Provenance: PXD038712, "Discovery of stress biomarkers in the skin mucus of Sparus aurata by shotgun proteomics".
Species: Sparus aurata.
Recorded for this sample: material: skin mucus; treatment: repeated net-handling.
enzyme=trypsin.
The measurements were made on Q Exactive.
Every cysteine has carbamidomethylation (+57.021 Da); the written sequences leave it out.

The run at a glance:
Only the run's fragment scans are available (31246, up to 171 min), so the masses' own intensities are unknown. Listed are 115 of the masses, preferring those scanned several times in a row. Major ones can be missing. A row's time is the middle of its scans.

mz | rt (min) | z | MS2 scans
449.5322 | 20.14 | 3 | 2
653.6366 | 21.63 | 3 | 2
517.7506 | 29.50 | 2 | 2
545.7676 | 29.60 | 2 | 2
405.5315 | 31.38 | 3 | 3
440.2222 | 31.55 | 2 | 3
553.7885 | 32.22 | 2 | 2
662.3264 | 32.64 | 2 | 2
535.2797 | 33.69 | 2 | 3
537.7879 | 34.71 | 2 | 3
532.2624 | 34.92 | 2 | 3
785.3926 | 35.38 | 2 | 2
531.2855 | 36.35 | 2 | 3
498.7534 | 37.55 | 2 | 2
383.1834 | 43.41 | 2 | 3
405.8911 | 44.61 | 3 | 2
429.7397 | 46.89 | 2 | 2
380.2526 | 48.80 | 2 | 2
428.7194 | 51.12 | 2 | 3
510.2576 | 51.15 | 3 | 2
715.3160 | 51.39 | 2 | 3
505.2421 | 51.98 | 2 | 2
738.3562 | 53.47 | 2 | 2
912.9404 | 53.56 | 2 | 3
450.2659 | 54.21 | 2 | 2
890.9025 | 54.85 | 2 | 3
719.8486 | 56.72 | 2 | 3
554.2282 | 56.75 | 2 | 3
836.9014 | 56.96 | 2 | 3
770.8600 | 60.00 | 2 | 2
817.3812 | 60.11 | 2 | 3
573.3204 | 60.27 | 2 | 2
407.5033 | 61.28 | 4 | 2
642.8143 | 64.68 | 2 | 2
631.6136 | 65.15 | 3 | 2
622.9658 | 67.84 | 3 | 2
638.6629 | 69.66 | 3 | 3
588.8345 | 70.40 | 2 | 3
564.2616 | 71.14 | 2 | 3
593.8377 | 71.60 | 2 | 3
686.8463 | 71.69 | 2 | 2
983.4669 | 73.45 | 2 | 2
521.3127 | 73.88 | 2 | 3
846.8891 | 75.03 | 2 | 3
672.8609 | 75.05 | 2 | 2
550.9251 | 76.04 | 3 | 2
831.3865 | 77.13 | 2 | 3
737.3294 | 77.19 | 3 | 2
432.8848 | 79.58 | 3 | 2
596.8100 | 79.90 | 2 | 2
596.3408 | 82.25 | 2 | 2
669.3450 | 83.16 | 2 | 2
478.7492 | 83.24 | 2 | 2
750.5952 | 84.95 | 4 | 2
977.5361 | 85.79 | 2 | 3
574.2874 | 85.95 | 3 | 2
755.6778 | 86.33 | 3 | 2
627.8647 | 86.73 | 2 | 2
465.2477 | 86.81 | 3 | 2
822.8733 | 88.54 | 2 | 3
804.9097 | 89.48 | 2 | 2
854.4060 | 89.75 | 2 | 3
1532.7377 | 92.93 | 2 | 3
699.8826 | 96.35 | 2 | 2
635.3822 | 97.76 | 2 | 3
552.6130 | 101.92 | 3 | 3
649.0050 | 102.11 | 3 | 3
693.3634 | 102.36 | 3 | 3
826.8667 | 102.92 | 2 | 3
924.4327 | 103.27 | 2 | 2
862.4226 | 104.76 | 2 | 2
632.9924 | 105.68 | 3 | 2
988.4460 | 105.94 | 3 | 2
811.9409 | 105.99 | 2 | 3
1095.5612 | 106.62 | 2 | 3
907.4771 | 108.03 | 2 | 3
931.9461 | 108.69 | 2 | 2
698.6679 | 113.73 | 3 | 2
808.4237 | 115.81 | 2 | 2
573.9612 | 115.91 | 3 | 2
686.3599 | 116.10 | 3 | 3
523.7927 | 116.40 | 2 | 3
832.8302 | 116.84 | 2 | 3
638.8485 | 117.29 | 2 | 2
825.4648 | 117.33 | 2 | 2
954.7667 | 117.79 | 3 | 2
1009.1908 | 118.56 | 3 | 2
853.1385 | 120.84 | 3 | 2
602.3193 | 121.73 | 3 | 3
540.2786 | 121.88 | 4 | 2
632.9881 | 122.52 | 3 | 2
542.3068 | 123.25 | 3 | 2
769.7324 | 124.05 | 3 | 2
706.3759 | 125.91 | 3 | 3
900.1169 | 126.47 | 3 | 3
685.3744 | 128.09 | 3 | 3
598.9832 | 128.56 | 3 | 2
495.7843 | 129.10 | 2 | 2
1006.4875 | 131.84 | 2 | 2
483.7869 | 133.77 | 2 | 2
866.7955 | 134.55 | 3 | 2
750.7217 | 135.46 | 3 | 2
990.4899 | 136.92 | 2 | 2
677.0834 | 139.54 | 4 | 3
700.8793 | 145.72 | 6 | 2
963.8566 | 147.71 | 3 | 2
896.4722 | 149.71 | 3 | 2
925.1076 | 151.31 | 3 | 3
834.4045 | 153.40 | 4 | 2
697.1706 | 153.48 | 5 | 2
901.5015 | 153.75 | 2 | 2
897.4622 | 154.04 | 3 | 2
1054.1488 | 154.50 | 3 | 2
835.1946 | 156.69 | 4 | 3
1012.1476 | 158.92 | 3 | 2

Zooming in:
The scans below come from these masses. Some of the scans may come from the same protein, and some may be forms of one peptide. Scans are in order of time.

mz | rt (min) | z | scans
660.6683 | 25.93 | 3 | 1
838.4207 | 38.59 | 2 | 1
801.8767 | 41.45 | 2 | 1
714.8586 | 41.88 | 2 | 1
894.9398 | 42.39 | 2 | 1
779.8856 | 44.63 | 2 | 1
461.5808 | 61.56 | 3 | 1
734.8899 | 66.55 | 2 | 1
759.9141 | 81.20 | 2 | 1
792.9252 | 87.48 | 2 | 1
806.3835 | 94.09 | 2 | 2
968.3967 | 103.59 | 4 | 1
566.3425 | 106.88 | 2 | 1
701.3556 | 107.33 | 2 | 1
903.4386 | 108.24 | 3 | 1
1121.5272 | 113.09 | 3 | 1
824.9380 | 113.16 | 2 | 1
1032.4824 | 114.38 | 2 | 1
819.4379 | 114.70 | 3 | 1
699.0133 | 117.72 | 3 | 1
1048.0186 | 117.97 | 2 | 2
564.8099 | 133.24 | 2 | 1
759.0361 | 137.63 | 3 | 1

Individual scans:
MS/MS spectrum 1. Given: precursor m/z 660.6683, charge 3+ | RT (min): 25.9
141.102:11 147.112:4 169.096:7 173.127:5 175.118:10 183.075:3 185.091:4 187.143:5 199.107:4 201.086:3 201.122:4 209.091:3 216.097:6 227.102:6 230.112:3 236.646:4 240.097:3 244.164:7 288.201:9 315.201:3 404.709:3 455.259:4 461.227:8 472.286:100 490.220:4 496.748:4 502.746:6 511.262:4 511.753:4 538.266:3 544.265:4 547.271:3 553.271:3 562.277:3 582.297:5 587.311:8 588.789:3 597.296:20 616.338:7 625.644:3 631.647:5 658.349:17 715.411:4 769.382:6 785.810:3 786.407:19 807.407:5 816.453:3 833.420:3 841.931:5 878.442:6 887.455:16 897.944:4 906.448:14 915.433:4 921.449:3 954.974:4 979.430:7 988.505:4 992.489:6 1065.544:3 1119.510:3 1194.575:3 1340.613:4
Peaks accounted for: 472.286 is y4, 786.407 is y7, 658.349 is y6, 887.455 is y8, 906.448 is y16^2, 141.102 is a2, 175.118 is y1, 288.201 is y2, 587.311 is y5, 169.096 is b2, 216.097 is internal-NT, 227.102 is internal-PE, 992.489 is b9, 878.442 is b8, 769.382 is y7-NH3, 173.127 is internal-SL-CO, 582.297 is b5, 841.931 is y15^2, 511.262 is internal-PEQR, 496.748 is b9^2, 199.107 is internal-PE-CO, 185.091 is internal-PS, 455.259 is y4-NH3, 236.646 is y4^2, 954.974 is y17^2, 988.505 is y9, 201.122 is internal-SL, 897.944 is y16-NH3^2, 833.420 is y15-NH3^2, 538.266 is b10-H2O^2, 588.789 is b11-H2O^2, 547.271 is b10^2, 230.112 is internal-TQ, 1194.575 is b11, 209.091 is internal-PE-H2O
Peptide: APEQRPAQNTTQADPSLR
Match confidence: very strong

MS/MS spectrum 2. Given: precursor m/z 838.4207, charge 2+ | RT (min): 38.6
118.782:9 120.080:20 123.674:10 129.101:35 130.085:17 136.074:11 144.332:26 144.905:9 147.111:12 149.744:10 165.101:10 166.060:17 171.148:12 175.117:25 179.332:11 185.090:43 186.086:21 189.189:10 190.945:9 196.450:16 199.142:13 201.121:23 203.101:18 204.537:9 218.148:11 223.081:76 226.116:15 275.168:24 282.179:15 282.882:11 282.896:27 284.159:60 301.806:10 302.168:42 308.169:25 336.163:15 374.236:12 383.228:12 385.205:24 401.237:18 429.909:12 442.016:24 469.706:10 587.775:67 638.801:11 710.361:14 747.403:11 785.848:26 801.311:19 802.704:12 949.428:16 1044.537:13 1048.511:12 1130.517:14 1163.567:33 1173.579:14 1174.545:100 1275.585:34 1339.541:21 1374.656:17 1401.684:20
Peaks accounted for: 1174.545 is y11, 587.775 is y11^2, 284.159 is b3-H2O, 185.090 is b2-H2O, 302.168 is b3, 129.101 is y1-H2O, 1275.585 is y12, 275.168 is y3, 201.121 is y2-NH3, 401.237 is b4, 203.101 is b2, 130.085 is y1-NH3, 1374.656 is y13, 949.428 is y9, 226.116 is internal-PQ, 710.361 is b7-NH3, 199.142 is internal-VV, 171.148 is internal-VV-CO, 383.228 is b4-H2O, 374.236 is y4, 147.111 is y1, 218.148 is y2
Peptide: TTVVTPQSECQAVGAK
Match confidence: very strong

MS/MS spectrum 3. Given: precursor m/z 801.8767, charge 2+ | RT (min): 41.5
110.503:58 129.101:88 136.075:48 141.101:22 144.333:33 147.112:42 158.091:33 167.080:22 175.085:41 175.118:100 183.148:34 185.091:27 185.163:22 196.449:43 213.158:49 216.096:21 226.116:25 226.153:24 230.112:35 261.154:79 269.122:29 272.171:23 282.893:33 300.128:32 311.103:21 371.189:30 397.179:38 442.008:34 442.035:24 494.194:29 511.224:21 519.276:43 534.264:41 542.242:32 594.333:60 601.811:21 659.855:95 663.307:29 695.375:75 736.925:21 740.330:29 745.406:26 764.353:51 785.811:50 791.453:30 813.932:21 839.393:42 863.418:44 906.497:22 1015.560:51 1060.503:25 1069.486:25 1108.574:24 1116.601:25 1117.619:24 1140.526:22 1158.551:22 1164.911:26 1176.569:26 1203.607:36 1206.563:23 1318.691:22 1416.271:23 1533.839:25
Peaks accounted for: -
Peptide: not identified

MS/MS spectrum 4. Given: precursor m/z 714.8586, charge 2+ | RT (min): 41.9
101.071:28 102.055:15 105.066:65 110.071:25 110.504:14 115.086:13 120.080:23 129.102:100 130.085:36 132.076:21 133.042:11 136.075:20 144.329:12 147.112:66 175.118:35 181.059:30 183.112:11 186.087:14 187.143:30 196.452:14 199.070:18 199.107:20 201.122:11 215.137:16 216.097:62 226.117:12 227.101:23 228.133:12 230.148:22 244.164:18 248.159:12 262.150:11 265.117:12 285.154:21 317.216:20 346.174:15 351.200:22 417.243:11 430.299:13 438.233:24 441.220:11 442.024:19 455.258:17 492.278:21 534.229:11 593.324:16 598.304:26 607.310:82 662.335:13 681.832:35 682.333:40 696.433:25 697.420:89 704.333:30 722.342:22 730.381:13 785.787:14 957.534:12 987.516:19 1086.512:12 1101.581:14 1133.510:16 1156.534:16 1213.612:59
Peaks accounted for: 129.102 is y1-H2O, 607.310 is y11^2, 147.112 is y1, 216.097 is b2, 1213.612 is y11, 130.085 is y1-NH3, 101.071 is imm(Q), 598.304 is y11-H2O^2, 110.071 is imm(H), 120.080 is imm(F), 230.148 is y2-H2O, 285.154 is a3, 492.278 is y4, 987.516 is y9, 199.070 is b2-NH3, 593.324 is y5, 346.174 is internal-TPF, 102.055 is imm(E), 730.381 is y6, 662.335 is y12-H2O^2, 248.159 is y2
Peptide: SQPESAVHTPFTK
Match confidence: very strong

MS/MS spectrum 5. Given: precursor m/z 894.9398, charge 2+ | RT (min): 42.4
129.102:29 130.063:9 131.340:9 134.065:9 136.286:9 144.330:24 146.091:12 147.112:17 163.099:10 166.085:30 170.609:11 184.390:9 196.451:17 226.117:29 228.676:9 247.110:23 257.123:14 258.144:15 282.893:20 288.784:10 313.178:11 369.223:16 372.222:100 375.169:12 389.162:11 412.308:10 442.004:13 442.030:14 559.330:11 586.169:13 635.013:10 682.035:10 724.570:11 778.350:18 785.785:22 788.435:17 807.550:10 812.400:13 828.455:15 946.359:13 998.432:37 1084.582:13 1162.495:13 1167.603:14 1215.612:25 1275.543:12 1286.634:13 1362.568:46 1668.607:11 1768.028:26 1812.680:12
Peaks accounted for: 372.222 is y3, 129.102 is y1-H2O, 1215.612 is y10, 247.110 is b2, 147.112 is y1, 258.144 is y2-NH3, 828.455 is y7, 375.169 is b3
Peptide: VM[+15.9949]QQAMQQSQQLPQK
Match confidence: very strong

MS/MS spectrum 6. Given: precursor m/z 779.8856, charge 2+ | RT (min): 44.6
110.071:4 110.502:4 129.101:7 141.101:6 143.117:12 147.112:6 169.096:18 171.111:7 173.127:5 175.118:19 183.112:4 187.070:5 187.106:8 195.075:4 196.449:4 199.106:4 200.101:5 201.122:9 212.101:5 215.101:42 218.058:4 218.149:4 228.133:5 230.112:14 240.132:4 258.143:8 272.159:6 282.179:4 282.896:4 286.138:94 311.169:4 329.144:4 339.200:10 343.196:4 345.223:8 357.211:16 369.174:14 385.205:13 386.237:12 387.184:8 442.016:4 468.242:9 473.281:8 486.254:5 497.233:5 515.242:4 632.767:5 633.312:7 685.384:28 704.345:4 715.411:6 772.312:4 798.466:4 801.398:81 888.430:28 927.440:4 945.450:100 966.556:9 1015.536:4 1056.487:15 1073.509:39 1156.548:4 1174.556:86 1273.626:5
Peaks accounted for: 945.450 is y10, 286.138 is b3, 1174.556 is y12, 801.398 is y8, 215.101 is b2, 1073.509 is y11, 888.430 is y9, 175.118 is y1, 169.096 is internal-PA, 357.211 is a4, 1056.487 is y11-NH3, 230.112 is internal-TQ, 385.205 is b4, 143.117 is internal-AV-CO, 201.122 is internal-VT, 468.242 is b5-H2O, 387.184 is internal-DAVT, 473.281 is y5, 258.143 is a3, 187.106 is a2, 345.223 is y3, 633.312 is y6, 171.111 is internal-AV, 141.101 is internal-PA-CO, 272.159 is internal-AVT, 486.254 is b5, 212.101 is internal-TQ-H2O, 187.070 is internal-DA, 173.127 is internal-VT-CO, 1273.626 is y13, 1156.548 is y12-H2O, 704.345 is y7, 218.058 is internal-CG, 183.112 is internal-VT-H2O, 927.440 is y10-H2O
Peptide: VDAVTQGSPACGAGLR
Match confidence: very strong
Further peaks fit a co-eluting peptide: AQEEEHGGEATETPAIPTTPAAK (3+), giving 147.112 is y1, 200.101 is b2, 218.149 is y2, 329.144 is b3, 386.237 is y4, 685.384 is y7, 798.466 is y8, 966.556 is y10

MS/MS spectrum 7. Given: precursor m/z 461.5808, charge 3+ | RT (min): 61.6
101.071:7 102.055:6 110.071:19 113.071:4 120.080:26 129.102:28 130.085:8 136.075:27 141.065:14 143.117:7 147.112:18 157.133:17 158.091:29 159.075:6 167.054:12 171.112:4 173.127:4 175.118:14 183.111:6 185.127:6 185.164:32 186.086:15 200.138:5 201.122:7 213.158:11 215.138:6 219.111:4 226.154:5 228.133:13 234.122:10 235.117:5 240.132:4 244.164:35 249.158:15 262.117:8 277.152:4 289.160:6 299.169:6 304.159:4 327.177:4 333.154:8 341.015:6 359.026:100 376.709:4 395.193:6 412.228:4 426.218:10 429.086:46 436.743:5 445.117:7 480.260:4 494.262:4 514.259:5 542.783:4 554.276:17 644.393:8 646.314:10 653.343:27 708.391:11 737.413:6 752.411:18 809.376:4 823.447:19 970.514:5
Peaks accounted for: 158.091 is a2, 653.343 is y5, 120.080 is imm(F), 110.071 is imm(H), 823.447 is y7, 752.411 is y6, 554.276 is y4, 186.086 is b2, 175.118 is y1, 426.218 is y3, 333.154 is internal-NFA, 101.071 is imm(Q), 299.169 is b3, 289.160 is y2, 970.514 is y8, 327.177 is y5^2, 376.709 is y6^2, 542.783 is y9^2, 412.228 is y7^2
Peptide: NALNFAVVQHNR
Match confidence: very strong

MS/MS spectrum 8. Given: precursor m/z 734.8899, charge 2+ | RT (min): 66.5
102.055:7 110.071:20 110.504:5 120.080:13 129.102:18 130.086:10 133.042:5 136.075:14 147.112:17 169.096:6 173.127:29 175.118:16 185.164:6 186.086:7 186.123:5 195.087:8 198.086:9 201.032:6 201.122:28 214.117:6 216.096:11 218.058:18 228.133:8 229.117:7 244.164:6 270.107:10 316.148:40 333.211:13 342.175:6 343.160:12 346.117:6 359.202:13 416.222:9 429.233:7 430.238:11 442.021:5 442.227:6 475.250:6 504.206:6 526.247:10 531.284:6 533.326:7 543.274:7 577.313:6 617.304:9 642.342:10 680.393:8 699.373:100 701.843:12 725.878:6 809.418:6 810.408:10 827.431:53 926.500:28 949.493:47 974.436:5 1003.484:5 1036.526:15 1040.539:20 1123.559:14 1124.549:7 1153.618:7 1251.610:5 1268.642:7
Peaks accounted for: 699.373 is y7, 827.431 is y8, 316.148 is b3, 173.127 is a2, 926.500 is y9, 201.122 is b2, 1040.539 is y10, 175.118 is y1, 359.202 is y3, 343.160 is internal-DLN, 430.238 is y4, 810.408 is y8-NH3, 526.247 is b5-NH3, 642.342 is b6, 228.133 is internal-LN, 429.233 is b4, 229.117 is internal-LD, 1153.618 is y11, 543.274 is b5, 1268.642 is y12, 531.284 is y5, 342.175 is y3-NH3, 214.117 is internal-NV, 577.313 is y11^2, 169.096 is internal-PA, 809.418 is y8-H2O, 725.878 is precursor-H2O^2, 442.227 is internal-DLNV, 186.123 is internal-NV-CO
Peptide: SLDLNVQPATAPSR
Match confidence: very strong
Further peaks fit a co-eluting peptide: GCQSSPGDFSISVK (2+), giving 147.112 is y1, 218.058 is b2, 333.211 is y3, 346.117 is b3, 533.326 is y5, 680.393 is y6, 949.493 is y9, 1036.526 is y10, 1123.559 is y11, 1251.610 is y12

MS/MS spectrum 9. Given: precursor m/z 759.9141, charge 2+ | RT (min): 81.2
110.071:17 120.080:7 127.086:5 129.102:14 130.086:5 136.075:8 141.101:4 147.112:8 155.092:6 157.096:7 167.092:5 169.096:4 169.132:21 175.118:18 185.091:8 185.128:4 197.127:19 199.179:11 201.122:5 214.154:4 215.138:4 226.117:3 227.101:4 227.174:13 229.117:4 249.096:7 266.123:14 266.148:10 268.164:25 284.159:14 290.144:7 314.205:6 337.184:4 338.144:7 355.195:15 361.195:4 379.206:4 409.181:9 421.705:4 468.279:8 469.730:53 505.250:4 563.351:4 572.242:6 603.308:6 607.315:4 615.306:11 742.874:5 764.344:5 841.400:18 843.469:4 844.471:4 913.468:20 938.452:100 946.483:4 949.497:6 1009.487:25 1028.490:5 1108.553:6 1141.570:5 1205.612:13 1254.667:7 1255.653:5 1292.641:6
Peaks accounted for: 938.452 is y8, 469.730 is y8^2, 1009.487 is y9, 268.164 is internal-PVA, 169.132 is internal-PV-CO, 197.127 is internal-PV, 175.118 is y1, 841.400 is y7, 355.195 is internal-SPVA, 284.159 is internal-SPV, 227.174 is b2, 1205.612 is y11, 199.179 is a2, 615.306 is y5, 266.148 is internal-APP, 185.091 is internal-SP, 157.096 is internal-SP-CO, 290.144 is y2, 314.205 is b3, 1108.553 is y10, 603.308 is y11^2, 1292.641 is y12, 201.122 is internal-LS, 229.117 is internal-VE, 169.096 is internal-AP, 141.101 is internal-AP-CO, 505.250 is y9^2, 227.101 is internal-PE, 563.351 is b6-H2O
Peptide: LLSPVAPPEPVEDR
Match confidence: very strong

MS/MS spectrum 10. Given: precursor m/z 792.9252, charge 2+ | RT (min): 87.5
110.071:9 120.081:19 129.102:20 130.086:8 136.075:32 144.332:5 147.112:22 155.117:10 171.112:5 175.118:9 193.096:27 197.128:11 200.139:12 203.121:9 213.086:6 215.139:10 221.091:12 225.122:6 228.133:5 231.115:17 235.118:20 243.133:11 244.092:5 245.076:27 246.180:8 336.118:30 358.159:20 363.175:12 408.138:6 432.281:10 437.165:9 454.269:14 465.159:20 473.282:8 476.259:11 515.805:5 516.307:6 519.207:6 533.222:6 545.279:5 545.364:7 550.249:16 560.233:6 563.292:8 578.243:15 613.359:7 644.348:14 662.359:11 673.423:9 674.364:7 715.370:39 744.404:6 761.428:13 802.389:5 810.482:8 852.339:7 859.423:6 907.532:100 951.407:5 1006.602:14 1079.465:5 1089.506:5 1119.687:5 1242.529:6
Peaks accounted for: -
Peptide: unknown

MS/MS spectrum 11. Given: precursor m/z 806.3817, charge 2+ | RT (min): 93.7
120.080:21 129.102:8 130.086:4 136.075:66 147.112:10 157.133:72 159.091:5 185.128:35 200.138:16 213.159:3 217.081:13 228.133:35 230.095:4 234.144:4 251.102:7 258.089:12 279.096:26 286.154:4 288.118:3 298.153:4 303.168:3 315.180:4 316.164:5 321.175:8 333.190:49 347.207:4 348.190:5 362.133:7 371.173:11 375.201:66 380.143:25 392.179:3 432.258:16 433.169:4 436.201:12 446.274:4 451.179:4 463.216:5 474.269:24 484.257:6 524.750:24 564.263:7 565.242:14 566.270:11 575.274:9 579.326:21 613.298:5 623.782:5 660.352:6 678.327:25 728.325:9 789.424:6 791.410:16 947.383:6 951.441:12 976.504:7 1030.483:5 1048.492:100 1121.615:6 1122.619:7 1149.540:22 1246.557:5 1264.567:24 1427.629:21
Peaks accounted for: 1048.492 is y9, 157.133 is a2, 136.075 is imm(Y), 185.128 is b2, 279.096 is internal-YD, 678.327 is y6, 380.143 is internal-YDT, 1264.567 is y11, 524.750 is y9^2, 1149.540 is y10, 1427.629 is y12, 791.410 is y7, 565.242 is y5, 217.081 is internal-DT, 258.089 is internal-PC, 436.201 is y4, 951.441 is y8, 371.173 is internal-PCI, 566.270 is y10-H2O^2, 147.112 is y1, 728.325 is internal-PCILED, 575.274 is y10^2, 129.102 is y1-H2O, 321.175 is y3, 362.133 is internal-YDT-H2O, 564.263 is b5, 251.102 is internal-YD-CO, 484.257 is internal-PCIL, 463.216 is b4, 613.298 is internal-PCILE, 1030.483 is y9-H2O, 623.782 is y11-H2O^2, 1246.557 is y11-H2O, 348.190 is b3, 234.144 is y2, 230.095 is internal-PC-CO, 130.086 is y1-NH3, 303.168 is y3-H2O, 392.179 is internal-IYD
Peptide: AIYDTPCILEDSSK
Match confidence: very strong

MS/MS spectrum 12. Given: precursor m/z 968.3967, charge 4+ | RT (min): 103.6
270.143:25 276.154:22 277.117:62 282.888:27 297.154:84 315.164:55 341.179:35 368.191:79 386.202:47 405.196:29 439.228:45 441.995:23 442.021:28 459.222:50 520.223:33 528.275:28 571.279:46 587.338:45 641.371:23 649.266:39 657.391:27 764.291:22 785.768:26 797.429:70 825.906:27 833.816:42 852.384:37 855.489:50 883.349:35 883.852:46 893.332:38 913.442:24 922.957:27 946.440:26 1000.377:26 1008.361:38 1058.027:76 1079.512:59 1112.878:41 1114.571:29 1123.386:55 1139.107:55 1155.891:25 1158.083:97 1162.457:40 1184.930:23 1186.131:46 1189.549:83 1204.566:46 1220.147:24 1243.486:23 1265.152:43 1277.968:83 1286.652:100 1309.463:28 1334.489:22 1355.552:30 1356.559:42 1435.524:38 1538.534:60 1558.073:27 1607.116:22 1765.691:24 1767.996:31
Peaks accounted for: 297.154 is b4-H2O, 1277.968 is y21^2, 368.191 is b5-H2O, 1538.534 is y12, 315.164 is b4, 1123.386 is y9, 386.202 is b5, 883.852 is y14^2 13C, 1186.131 is y30^3, 439.228 is b6-H2O, 833.816 is y13^2, 1162.457 is y29^3, 649.266 is y5, 893.332 is y7, 1008.361 is y8, 1435.524 is y23^2, 883.349 is y14^2, 520.223 is y4, 405.196 is y3, 1309.463 is y10, 528.275 is b7, 1765.691 is y14, 1184.930 is y19^2, 1243.486 is y32^3, 276.154 is y2, 764.291 is y6
Peptide: AAATAAAMVDKWEGEDEDEDVKDNWDDEDEDEEK
Match confidence: very strong

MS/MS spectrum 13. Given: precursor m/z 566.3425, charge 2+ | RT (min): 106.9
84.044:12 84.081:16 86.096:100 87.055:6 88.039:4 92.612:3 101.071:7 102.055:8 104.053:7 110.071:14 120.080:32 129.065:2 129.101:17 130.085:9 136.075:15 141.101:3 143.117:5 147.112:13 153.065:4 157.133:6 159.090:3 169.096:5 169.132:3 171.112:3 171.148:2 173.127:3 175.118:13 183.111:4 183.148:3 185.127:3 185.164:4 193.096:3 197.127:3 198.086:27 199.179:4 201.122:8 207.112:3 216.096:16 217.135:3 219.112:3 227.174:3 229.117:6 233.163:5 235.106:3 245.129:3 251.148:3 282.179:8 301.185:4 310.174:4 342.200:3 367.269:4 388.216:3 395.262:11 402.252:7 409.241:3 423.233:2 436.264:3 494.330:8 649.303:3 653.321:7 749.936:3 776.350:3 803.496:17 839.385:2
Peaks accounted for: 86.096 is imm(L/I), 198.086 is b3-H2O, 129.101 is y1-H2O, 803.496 is y7, 84.081 is imm(K-NH3), 216.096 is b3, 136.075 is imm(Y), 147.112 is y1, 395.262 is internal-LPAL, 130.085 is y1-NH3, 282.179 is internal-ALP, 494.330 is internal-PALLV, 402.252 is y7^2, 157.133 is internal-AL-CO, 169.096 is internal-PA, 310.174 is y2, 199.179 is internal-LL-CO, 409.241 is y3, 185.127 is internal-AL, 227.174 is internal-LL, 141.101 is internal-PA-CO
Peptide: GSALPALLVYK
Match confidence: very strong

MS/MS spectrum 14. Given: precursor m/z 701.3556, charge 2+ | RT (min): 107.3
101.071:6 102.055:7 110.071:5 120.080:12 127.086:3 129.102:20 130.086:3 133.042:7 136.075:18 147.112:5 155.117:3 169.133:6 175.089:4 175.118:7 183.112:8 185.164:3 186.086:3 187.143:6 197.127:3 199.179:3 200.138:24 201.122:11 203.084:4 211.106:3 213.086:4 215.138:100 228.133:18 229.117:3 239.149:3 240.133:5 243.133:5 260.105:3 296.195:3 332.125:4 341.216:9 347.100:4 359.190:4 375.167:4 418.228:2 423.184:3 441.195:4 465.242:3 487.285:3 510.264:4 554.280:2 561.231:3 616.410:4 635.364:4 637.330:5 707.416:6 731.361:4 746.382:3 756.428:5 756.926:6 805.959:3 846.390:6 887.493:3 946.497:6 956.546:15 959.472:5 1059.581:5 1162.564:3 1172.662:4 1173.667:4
Peaks accounted for: 215.138 is y2, 200.138 is a3, 228.133 is b3, 133.042 is imm(C(cam)), 102.055 is imm(E), 347.100 is internal-EGC, 510.264 is b6-H2O, 375.167 is y3, 561.231 is y5, 197.127 is y2-H2O
Peptide: LGGNSVVTLEGCPV
Match confidence: strong
Further peaks fit a co-eluting peptide: NILLSLMQKPDK (2+), giving 147.112 is y1, 341.216 is b3, 359.190 is y3, 487.285 is y4, 746.382 is y6, 946.497 is y8, 1059.581 is y9

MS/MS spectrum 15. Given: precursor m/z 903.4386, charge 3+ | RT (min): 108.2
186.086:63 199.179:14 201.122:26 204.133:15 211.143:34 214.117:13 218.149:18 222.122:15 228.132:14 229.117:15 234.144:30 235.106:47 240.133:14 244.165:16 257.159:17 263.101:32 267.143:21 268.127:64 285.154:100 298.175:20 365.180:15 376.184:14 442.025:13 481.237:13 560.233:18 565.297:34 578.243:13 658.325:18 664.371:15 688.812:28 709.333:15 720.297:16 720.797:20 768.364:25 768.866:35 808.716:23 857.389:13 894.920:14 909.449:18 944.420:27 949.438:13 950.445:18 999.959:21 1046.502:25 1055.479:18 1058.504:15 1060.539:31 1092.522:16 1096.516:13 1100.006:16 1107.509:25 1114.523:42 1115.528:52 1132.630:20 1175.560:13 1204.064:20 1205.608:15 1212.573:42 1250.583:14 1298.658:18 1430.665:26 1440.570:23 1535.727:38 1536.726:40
Peaks accounted for: 285.154 is b3, 268.127 is b3-NH3, 186.086 is b2, 1212.573 is y22^2, 1536.726 is y13 13C, 1535.727 is y13, 768.866 is y13^2 13C, 565.297 is y5, 234.144 is y2, 1046.502 is y9, 768.364 is y13^2, 1107.509 is y20^2, 808.716 is y22^3, 267.143 is b3-H2O, 999.959 is y18^2, 1204.064 is y22-NH3^2, 298.175 is internal-PLS, 909.449 is y8, 257.159 is a3, 365.180 is b4-NH3, 664.371 is y6, 949.438 is y17^2
Peptide: QGVPLSQTSSSTPYTQHNMVSMLSK
Match confidence: strong

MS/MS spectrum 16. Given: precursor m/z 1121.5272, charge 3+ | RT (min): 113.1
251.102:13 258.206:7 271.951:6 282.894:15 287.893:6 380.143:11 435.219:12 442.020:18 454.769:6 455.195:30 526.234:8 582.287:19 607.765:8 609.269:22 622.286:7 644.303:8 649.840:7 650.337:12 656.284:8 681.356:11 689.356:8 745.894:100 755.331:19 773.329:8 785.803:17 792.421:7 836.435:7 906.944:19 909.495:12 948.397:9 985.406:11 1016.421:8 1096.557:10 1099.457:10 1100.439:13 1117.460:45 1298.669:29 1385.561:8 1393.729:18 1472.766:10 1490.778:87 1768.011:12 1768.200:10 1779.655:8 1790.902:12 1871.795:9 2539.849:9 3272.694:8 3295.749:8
Peaks accounted for: 745.894 is y14^2, 1490.778 is y14, 1117.460 is b11, 455.195 is internal-PPME, 582.287 is y5, 1393.729 is y13, 1100.439 is b11-NH3, 435.219 is y4, 985.406 is b10-H2O, 681.356 is y6, 1099.457 is b11-H2O, 1472.766 is y14-H2O, 1096.557 is y10, 1871.795 is b18, 526.234 is internal-PPMEA, 773.329 is b8
Peptide: TPPSSSSETENPPMEATQPPSLSQSLVFSNSK at M+1
Match confidence: strong

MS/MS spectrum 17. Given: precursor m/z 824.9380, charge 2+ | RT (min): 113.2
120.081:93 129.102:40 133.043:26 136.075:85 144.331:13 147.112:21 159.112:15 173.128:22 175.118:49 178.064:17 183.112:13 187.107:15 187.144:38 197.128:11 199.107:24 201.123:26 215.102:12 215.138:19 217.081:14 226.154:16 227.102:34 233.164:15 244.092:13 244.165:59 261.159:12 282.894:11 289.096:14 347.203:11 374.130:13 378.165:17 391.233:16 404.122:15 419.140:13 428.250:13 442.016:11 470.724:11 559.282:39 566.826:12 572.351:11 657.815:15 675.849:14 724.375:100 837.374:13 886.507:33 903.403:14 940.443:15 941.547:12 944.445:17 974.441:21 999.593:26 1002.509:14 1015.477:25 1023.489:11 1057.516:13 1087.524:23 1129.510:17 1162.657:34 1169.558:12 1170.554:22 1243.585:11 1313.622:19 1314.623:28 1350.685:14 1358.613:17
Peaks accounted for: 136.075 is imm(Y), 175.118 is y1, 1162.657 is y10, 886.507 is y8, 999.593 is y9, 374.130 is b4, 572.351 is y5
Peptide: GSNDLYLSQVAQVVR
Match confidence: strong
Close rivals: VTPPEGYDVVTVFPK at M+1 (very weak)
Different peptides fit this precursor.
Further peaks fit a co-eluting peptide: SVFPELANNNEWAR (2+), giving 187.107 is b2, 903.403 is y7, 974.441 is y8, 1087.524 is y9, 1313.622 is y11

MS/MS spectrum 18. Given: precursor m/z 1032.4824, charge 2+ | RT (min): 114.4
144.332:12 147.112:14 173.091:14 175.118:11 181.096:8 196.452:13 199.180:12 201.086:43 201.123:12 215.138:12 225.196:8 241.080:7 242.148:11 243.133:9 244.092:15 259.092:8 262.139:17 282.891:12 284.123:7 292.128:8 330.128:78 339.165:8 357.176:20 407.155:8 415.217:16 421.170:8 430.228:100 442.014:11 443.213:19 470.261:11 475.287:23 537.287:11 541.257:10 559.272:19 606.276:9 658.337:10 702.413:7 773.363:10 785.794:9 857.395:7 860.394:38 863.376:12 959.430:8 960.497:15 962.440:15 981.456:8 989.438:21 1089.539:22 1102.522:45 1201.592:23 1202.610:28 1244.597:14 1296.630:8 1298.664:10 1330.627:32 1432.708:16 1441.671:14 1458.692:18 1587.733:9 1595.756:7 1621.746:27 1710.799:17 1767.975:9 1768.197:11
Peaks accounted for: 430.228 is y4, 330.128 is b3, 1102.522 is y10, 201.086 is b2, 860.394 is y8, 1330.627 is y12, 1621.746 is y14, 1201.592 is y11, 989.438 is y9, 357.176 is internal-QEV, 559.272 is y5, 443.213 is b4, 1458.692 is y13, 262.139 is y2, 415.217 is a4, 962.440 is b8, 173.091 is a2, 147.112 is y1, 1441.671 is y13-NH3, 215.138 is internal-EI-CO, 863.376 is b7, 470.261 is internal-QEVL, 773.363 is y7, 541.257 is y5-H2O, 658.337 is y6, 606.276 is b5, 243.133 is internal-EI, 259.092 is internal-EE, 339.165 is internal-QEV-H2O, 421.170 is internal-YQE, 292.128 is internal-YQ, 241.080 is internal-EE-H2O, 284.123 is internal-PAD
Peptide: AEEIYQEVLESDVEPADK
Match confidence: very strong

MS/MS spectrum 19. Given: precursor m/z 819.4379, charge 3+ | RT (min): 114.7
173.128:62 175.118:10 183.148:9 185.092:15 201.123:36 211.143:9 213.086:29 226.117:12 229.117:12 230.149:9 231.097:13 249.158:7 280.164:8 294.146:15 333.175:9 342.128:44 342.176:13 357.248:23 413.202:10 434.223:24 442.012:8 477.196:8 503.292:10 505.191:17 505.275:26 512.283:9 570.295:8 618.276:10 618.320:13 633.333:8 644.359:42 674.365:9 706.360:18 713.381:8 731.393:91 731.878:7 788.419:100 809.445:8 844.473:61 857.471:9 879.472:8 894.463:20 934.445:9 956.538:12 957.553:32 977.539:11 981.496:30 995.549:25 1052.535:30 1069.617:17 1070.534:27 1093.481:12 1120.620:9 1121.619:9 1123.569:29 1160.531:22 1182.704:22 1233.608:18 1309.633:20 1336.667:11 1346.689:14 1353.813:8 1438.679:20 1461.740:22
Peaks accounted for: 731.393 is y7, 844.473 is y8, 342.128 is internal-PDE, 644.359 is y6, 957.553 is y9, 995.549 is b10, 434.223 is y4, 1461.740 is y13, 505.191 is internal-PDEY, 1346.689 is y12-H2O, 977.539 is b10-H2O, 1336.667 is b13, 618.276 is internal-PDEYL, 1121.619 is y10 13C, 333.175 is y3, 1120.620 is y10, 512.283 is b5, 713.381 is y7-H2O, 809.445 is b8
Peptide: ASKPQPSISVPDEYLISPITGEK
Match confidence: strong

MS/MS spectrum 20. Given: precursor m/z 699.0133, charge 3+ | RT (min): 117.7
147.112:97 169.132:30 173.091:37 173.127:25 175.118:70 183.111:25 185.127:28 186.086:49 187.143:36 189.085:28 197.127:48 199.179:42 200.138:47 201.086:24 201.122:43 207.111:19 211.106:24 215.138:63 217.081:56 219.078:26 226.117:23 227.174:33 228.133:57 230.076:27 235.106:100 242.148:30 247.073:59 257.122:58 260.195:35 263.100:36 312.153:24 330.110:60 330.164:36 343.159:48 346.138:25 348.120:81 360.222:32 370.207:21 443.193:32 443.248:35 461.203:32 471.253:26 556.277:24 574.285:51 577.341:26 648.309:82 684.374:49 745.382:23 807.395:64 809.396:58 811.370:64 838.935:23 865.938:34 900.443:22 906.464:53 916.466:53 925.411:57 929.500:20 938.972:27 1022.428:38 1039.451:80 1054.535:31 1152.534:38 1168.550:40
Peaks accounted for: 147.112 is y1, 648.309 is y5, 348.120 is b3, 1039.451 is y8, 811.370 is y6, 330.110 is b3-H2O, 247.073 is b2, 809.396 is y14-NH3^2, 257.122 is internal-AGQ, 925.411 is y7, 916.466 is y16-NH3^2, 574.285 is b5, 1152.534 is y9, 1022.428 is y8-NH3, 330.164 is internal-DTL, 443.248 is internal-DTLL, 865.938 is y15-NH3^2, 360.222 is y3, 461.203 is b4, 443.193 is b4-H2O, 242.148 is internal-IAG, 219.078 is a2, 471.253 is y4-NH3, 556.277 is b5-H2O, 312.153 is internal-DTL-H2O, 370.207 is internal-IAGQ
Peptide: MDTLLIAGQINNYCQNVK
Match confidence: very strong

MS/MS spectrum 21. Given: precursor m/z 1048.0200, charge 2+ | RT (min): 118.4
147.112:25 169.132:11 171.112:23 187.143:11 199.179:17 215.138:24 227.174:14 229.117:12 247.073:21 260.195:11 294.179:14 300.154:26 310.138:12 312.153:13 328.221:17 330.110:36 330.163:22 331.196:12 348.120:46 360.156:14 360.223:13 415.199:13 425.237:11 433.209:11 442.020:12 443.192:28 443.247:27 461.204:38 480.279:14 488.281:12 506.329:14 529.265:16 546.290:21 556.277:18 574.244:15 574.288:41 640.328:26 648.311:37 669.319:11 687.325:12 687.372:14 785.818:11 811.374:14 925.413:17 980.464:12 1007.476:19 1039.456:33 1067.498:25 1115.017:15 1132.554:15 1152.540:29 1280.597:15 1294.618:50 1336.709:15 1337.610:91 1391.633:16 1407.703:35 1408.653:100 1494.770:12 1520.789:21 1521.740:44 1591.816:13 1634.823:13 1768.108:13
The same neutral mass as scan 20, at another charge. Recurring here: that scan's b5, y1, y3, y5, y6, y7, y8 and y9.
Peaks accounted for: 1408.653 is y12, 1337.610 is y11, 348.120 is b3, 1521.740 is y13, 574.288 is b5, 461.204 is b4, 648.311 is y5, 330.110 is b3-H2O, 1039.456 is y8, 1152.540 is y9, 443.192 is b4-H2O, 443.247 is internal-DTLL, 147.112 is y1, 215.138 is internal-TL, 330.163 is internal-DTL, 247.073 is b2, 546.290 is a5, 556.277 is b5-H2O, 199.179 is internal-LL-CO, 328.221 is internal-TLL, 925.413 is y7, 1391.633 is y12-NH3, 1280.597 is y10, 227.174 is internal-LL, 811.374 is y6, 687.372 is b6, 1634.823 is y14, 360.223 is y3, 312.153 is internal-DTL-H2O, 488.281 is y4, 433.209 is a4, 669.319 is y11^2, 187.143 is internal-TL-CO
Peptide: MDTLLIAGQINNYCQNVK
Match confidence: very strong

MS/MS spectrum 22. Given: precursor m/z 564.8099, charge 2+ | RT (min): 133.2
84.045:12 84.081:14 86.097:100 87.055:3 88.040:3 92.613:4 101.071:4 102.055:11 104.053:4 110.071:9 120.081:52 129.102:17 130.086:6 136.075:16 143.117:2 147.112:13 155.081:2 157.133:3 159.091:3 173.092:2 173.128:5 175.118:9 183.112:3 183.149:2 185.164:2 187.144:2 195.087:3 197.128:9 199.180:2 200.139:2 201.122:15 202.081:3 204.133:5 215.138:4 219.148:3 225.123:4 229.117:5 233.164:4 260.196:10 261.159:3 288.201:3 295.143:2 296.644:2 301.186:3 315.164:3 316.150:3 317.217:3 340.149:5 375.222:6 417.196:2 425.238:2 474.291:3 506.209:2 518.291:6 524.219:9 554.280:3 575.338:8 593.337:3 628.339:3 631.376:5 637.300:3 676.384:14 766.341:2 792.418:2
Peaks accounted for: 86.097 is imm(L/I), 129.102 is y1-H2O, 201.122 is internal-TV, 676.384 is y6, 84.081 is imm(K-NH3), 147.112 is y1, 84.045 is a1, 260.196 is y2, 197.128 is a2, 575.338 is y5, 130.086 is y1-NH3, 375.222 is y3, 229.117 is internal-LD, 340.149 is b3, 173.128 is internal-TV-CO, 101.071 is imm(Q), 225.123 is b2, 215.138 is internal-LT, 88.040 is imm(D), 316.150 is internal-TVD, 183.112 is internal-TV-H2O, 474.291 is y4, 554.280 is b5, 187.144 is internal-LT-CO, 417.196 is internal-TTVD
Peptide: [-17.0265]-QLDLTTVDLK
Match confidence: very strong
Further peaks fit a co-eluting peptide: GHTNNLEFFLSNIGK (3+), giving 195.087 is b2, 204.133 is y2, 317.217 is y3, 518.291 is y5, 524.219 is b5, 631.376 is y6, 637.300 is b6, 766.341 is b7

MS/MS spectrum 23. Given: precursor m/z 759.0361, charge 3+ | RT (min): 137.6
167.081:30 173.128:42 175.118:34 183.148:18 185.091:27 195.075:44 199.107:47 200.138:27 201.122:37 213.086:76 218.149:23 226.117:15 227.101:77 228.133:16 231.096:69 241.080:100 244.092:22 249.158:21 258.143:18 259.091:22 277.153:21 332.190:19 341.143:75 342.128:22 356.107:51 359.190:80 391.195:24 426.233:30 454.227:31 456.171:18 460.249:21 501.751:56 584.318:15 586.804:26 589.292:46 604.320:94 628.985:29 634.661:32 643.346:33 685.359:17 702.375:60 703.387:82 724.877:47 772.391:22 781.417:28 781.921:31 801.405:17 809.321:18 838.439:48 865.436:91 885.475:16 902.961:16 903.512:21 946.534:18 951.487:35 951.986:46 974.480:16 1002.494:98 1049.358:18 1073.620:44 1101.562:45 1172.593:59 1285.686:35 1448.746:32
Peaks accounted for: 241.080 is b2-H2O, 1002.494 is y8, 865.436 is y7, 227.101 is internal-PE, 213.086 is internal-DP, 341.143 is internal-PEN, 231.096 is a2, 702.375 is y6, 1172.593 is y10, 501.751 is y8^2, 356.107 is b3-H2O, 838.439 is y14^2, 199.107 is internal-PE-CO, 724.877 is y12^2, 951.986 is y16^2 13C, 589.292 is y5, 1101.562 is y9, 201.122 is y2-NH3, 1285.686 is y11, 951.487 is y16^2, 643.346 is y11^2, 1448.746 is y12, 634.661 is y16^3, 781.921 is y13^2 13C, 454.227 is internal-PENL, 781.417 is y13^2, 200.138 is y2-H2O, 185.091 is internal-DP-CO, 586.804 is y10^2, 391.195 is internal-NLY, 218.149 is y2, 342.128 is internal-EDP, 259.091 is b2, 244.092 is internal-EN, 277.153 is internal-LY, 460.249 is y4, 249.158 is internal-LY-CO, 332.190 is y3, 809.321 is b7-H2O, 456.171 is internal-DPEN, 228.133 is internal-NL, 902.961 is y15^2
Peptide: EEDPENLYLAVHYLEQNAK
Match confidence: very strong

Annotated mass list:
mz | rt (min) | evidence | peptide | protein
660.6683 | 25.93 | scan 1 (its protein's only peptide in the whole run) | APEQRPAQNTTQADPSLR | CDC73 (rests on one peptide)
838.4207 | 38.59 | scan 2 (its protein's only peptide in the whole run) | TTVVTPQSECQAVGAK | Nuclear FMR1 interacting protein 2 (A0A671VKM3) (rests on one peptide)
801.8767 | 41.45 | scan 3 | not assigned | -
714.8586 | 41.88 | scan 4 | SQPESAVHTPFTK | UBAP2L
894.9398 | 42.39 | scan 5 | VM[+15.9949]QQAMQQSQQLPQK | SF3A1
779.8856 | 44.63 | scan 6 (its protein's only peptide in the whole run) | VDAVTQGSPACGAGLR | PSMD9 (rests on one peptide)
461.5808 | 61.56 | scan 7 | NALNFAVVQHNR | Cystatin-C-like (A0A671YRD3)
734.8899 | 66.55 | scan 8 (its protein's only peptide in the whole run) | SLDLNVQPATAPSR | kat5 (rests on one peptide)
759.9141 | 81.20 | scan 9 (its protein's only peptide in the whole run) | LLSPVAPPEPVEDR | RASA1 (rests on one peptide)
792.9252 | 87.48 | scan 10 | not assigned | -
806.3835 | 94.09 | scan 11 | AIYDTPCILEDSSK | PSMD12
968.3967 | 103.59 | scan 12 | AAATAAAMVDKWEGEDEDEDVKDNWDDEDEDEEK | EIF3J
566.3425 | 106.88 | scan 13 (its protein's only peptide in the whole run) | GSALPALLVYK | PDCL (rests on one peptide)
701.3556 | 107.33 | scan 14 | LGGNSVVTLEGCPV | CFL1
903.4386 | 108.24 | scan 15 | QGVPLSQTSSSTPYTQHNMVSMLSK | UBAP2L
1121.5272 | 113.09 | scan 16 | TPPSSSSETENPPMEATQPPSLSQSLVFSNSK at M+1 | UBAP2L
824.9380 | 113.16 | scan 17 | GSNDLYLSQVAQVVR | Cystatin-C-like (A0A671YRD3)
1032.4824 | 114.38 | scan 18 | AEEIYQEVLESDVEPADK | Interferon-induced protein with tetratricopeptide repeats 1-like (A0A671USZ8)
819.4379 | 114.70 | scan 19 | ASKPQPSISVPDEYLISPITGEK | SF3A1
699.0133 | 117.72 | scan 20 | MDTLLIAGQINNYCQNVK | EIF3H
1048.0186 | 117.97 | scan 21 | MDTLLIAGQINNYCQNVK | EIF3H
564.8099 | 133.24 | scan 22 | [-17.0265]-QLDLTTVDLK | MANF
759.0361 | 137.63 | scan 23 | EEDPENLYLAVHYLEQNAK | Interferon-induced protein with tetratricopeptide repeats 1-like (A0A671USZ8)

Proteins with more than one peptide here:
- Scans 4, 15 and 16: 3 peptides of Ubiquitin associated protein 2-like (UBAP2L, A0A671VQJ6). These scans cover residues 311-367 and 431-443 of its 1167 residues.
- Scans 5 and 19: 2 peptides of Splicing factor 3A subunit 1 (SF3A1, A0A671UT06). These scans cover residues 107-121 and 386-408 of its 783 residues.
- Scans 7 and 17: 2 peptides of Cystatin-C-like (LOC115596309, A0A671YRD3). These scans cover residues 36-62 of its 129 residues.
- Scans 18 and 23: 2 peptides of Interferon-induced protein with tetratricopeptide repeats 1-like (LOC115590993, A0A671USZ8). These scans cover residues 207-225 and 350-367 of its 436 residues.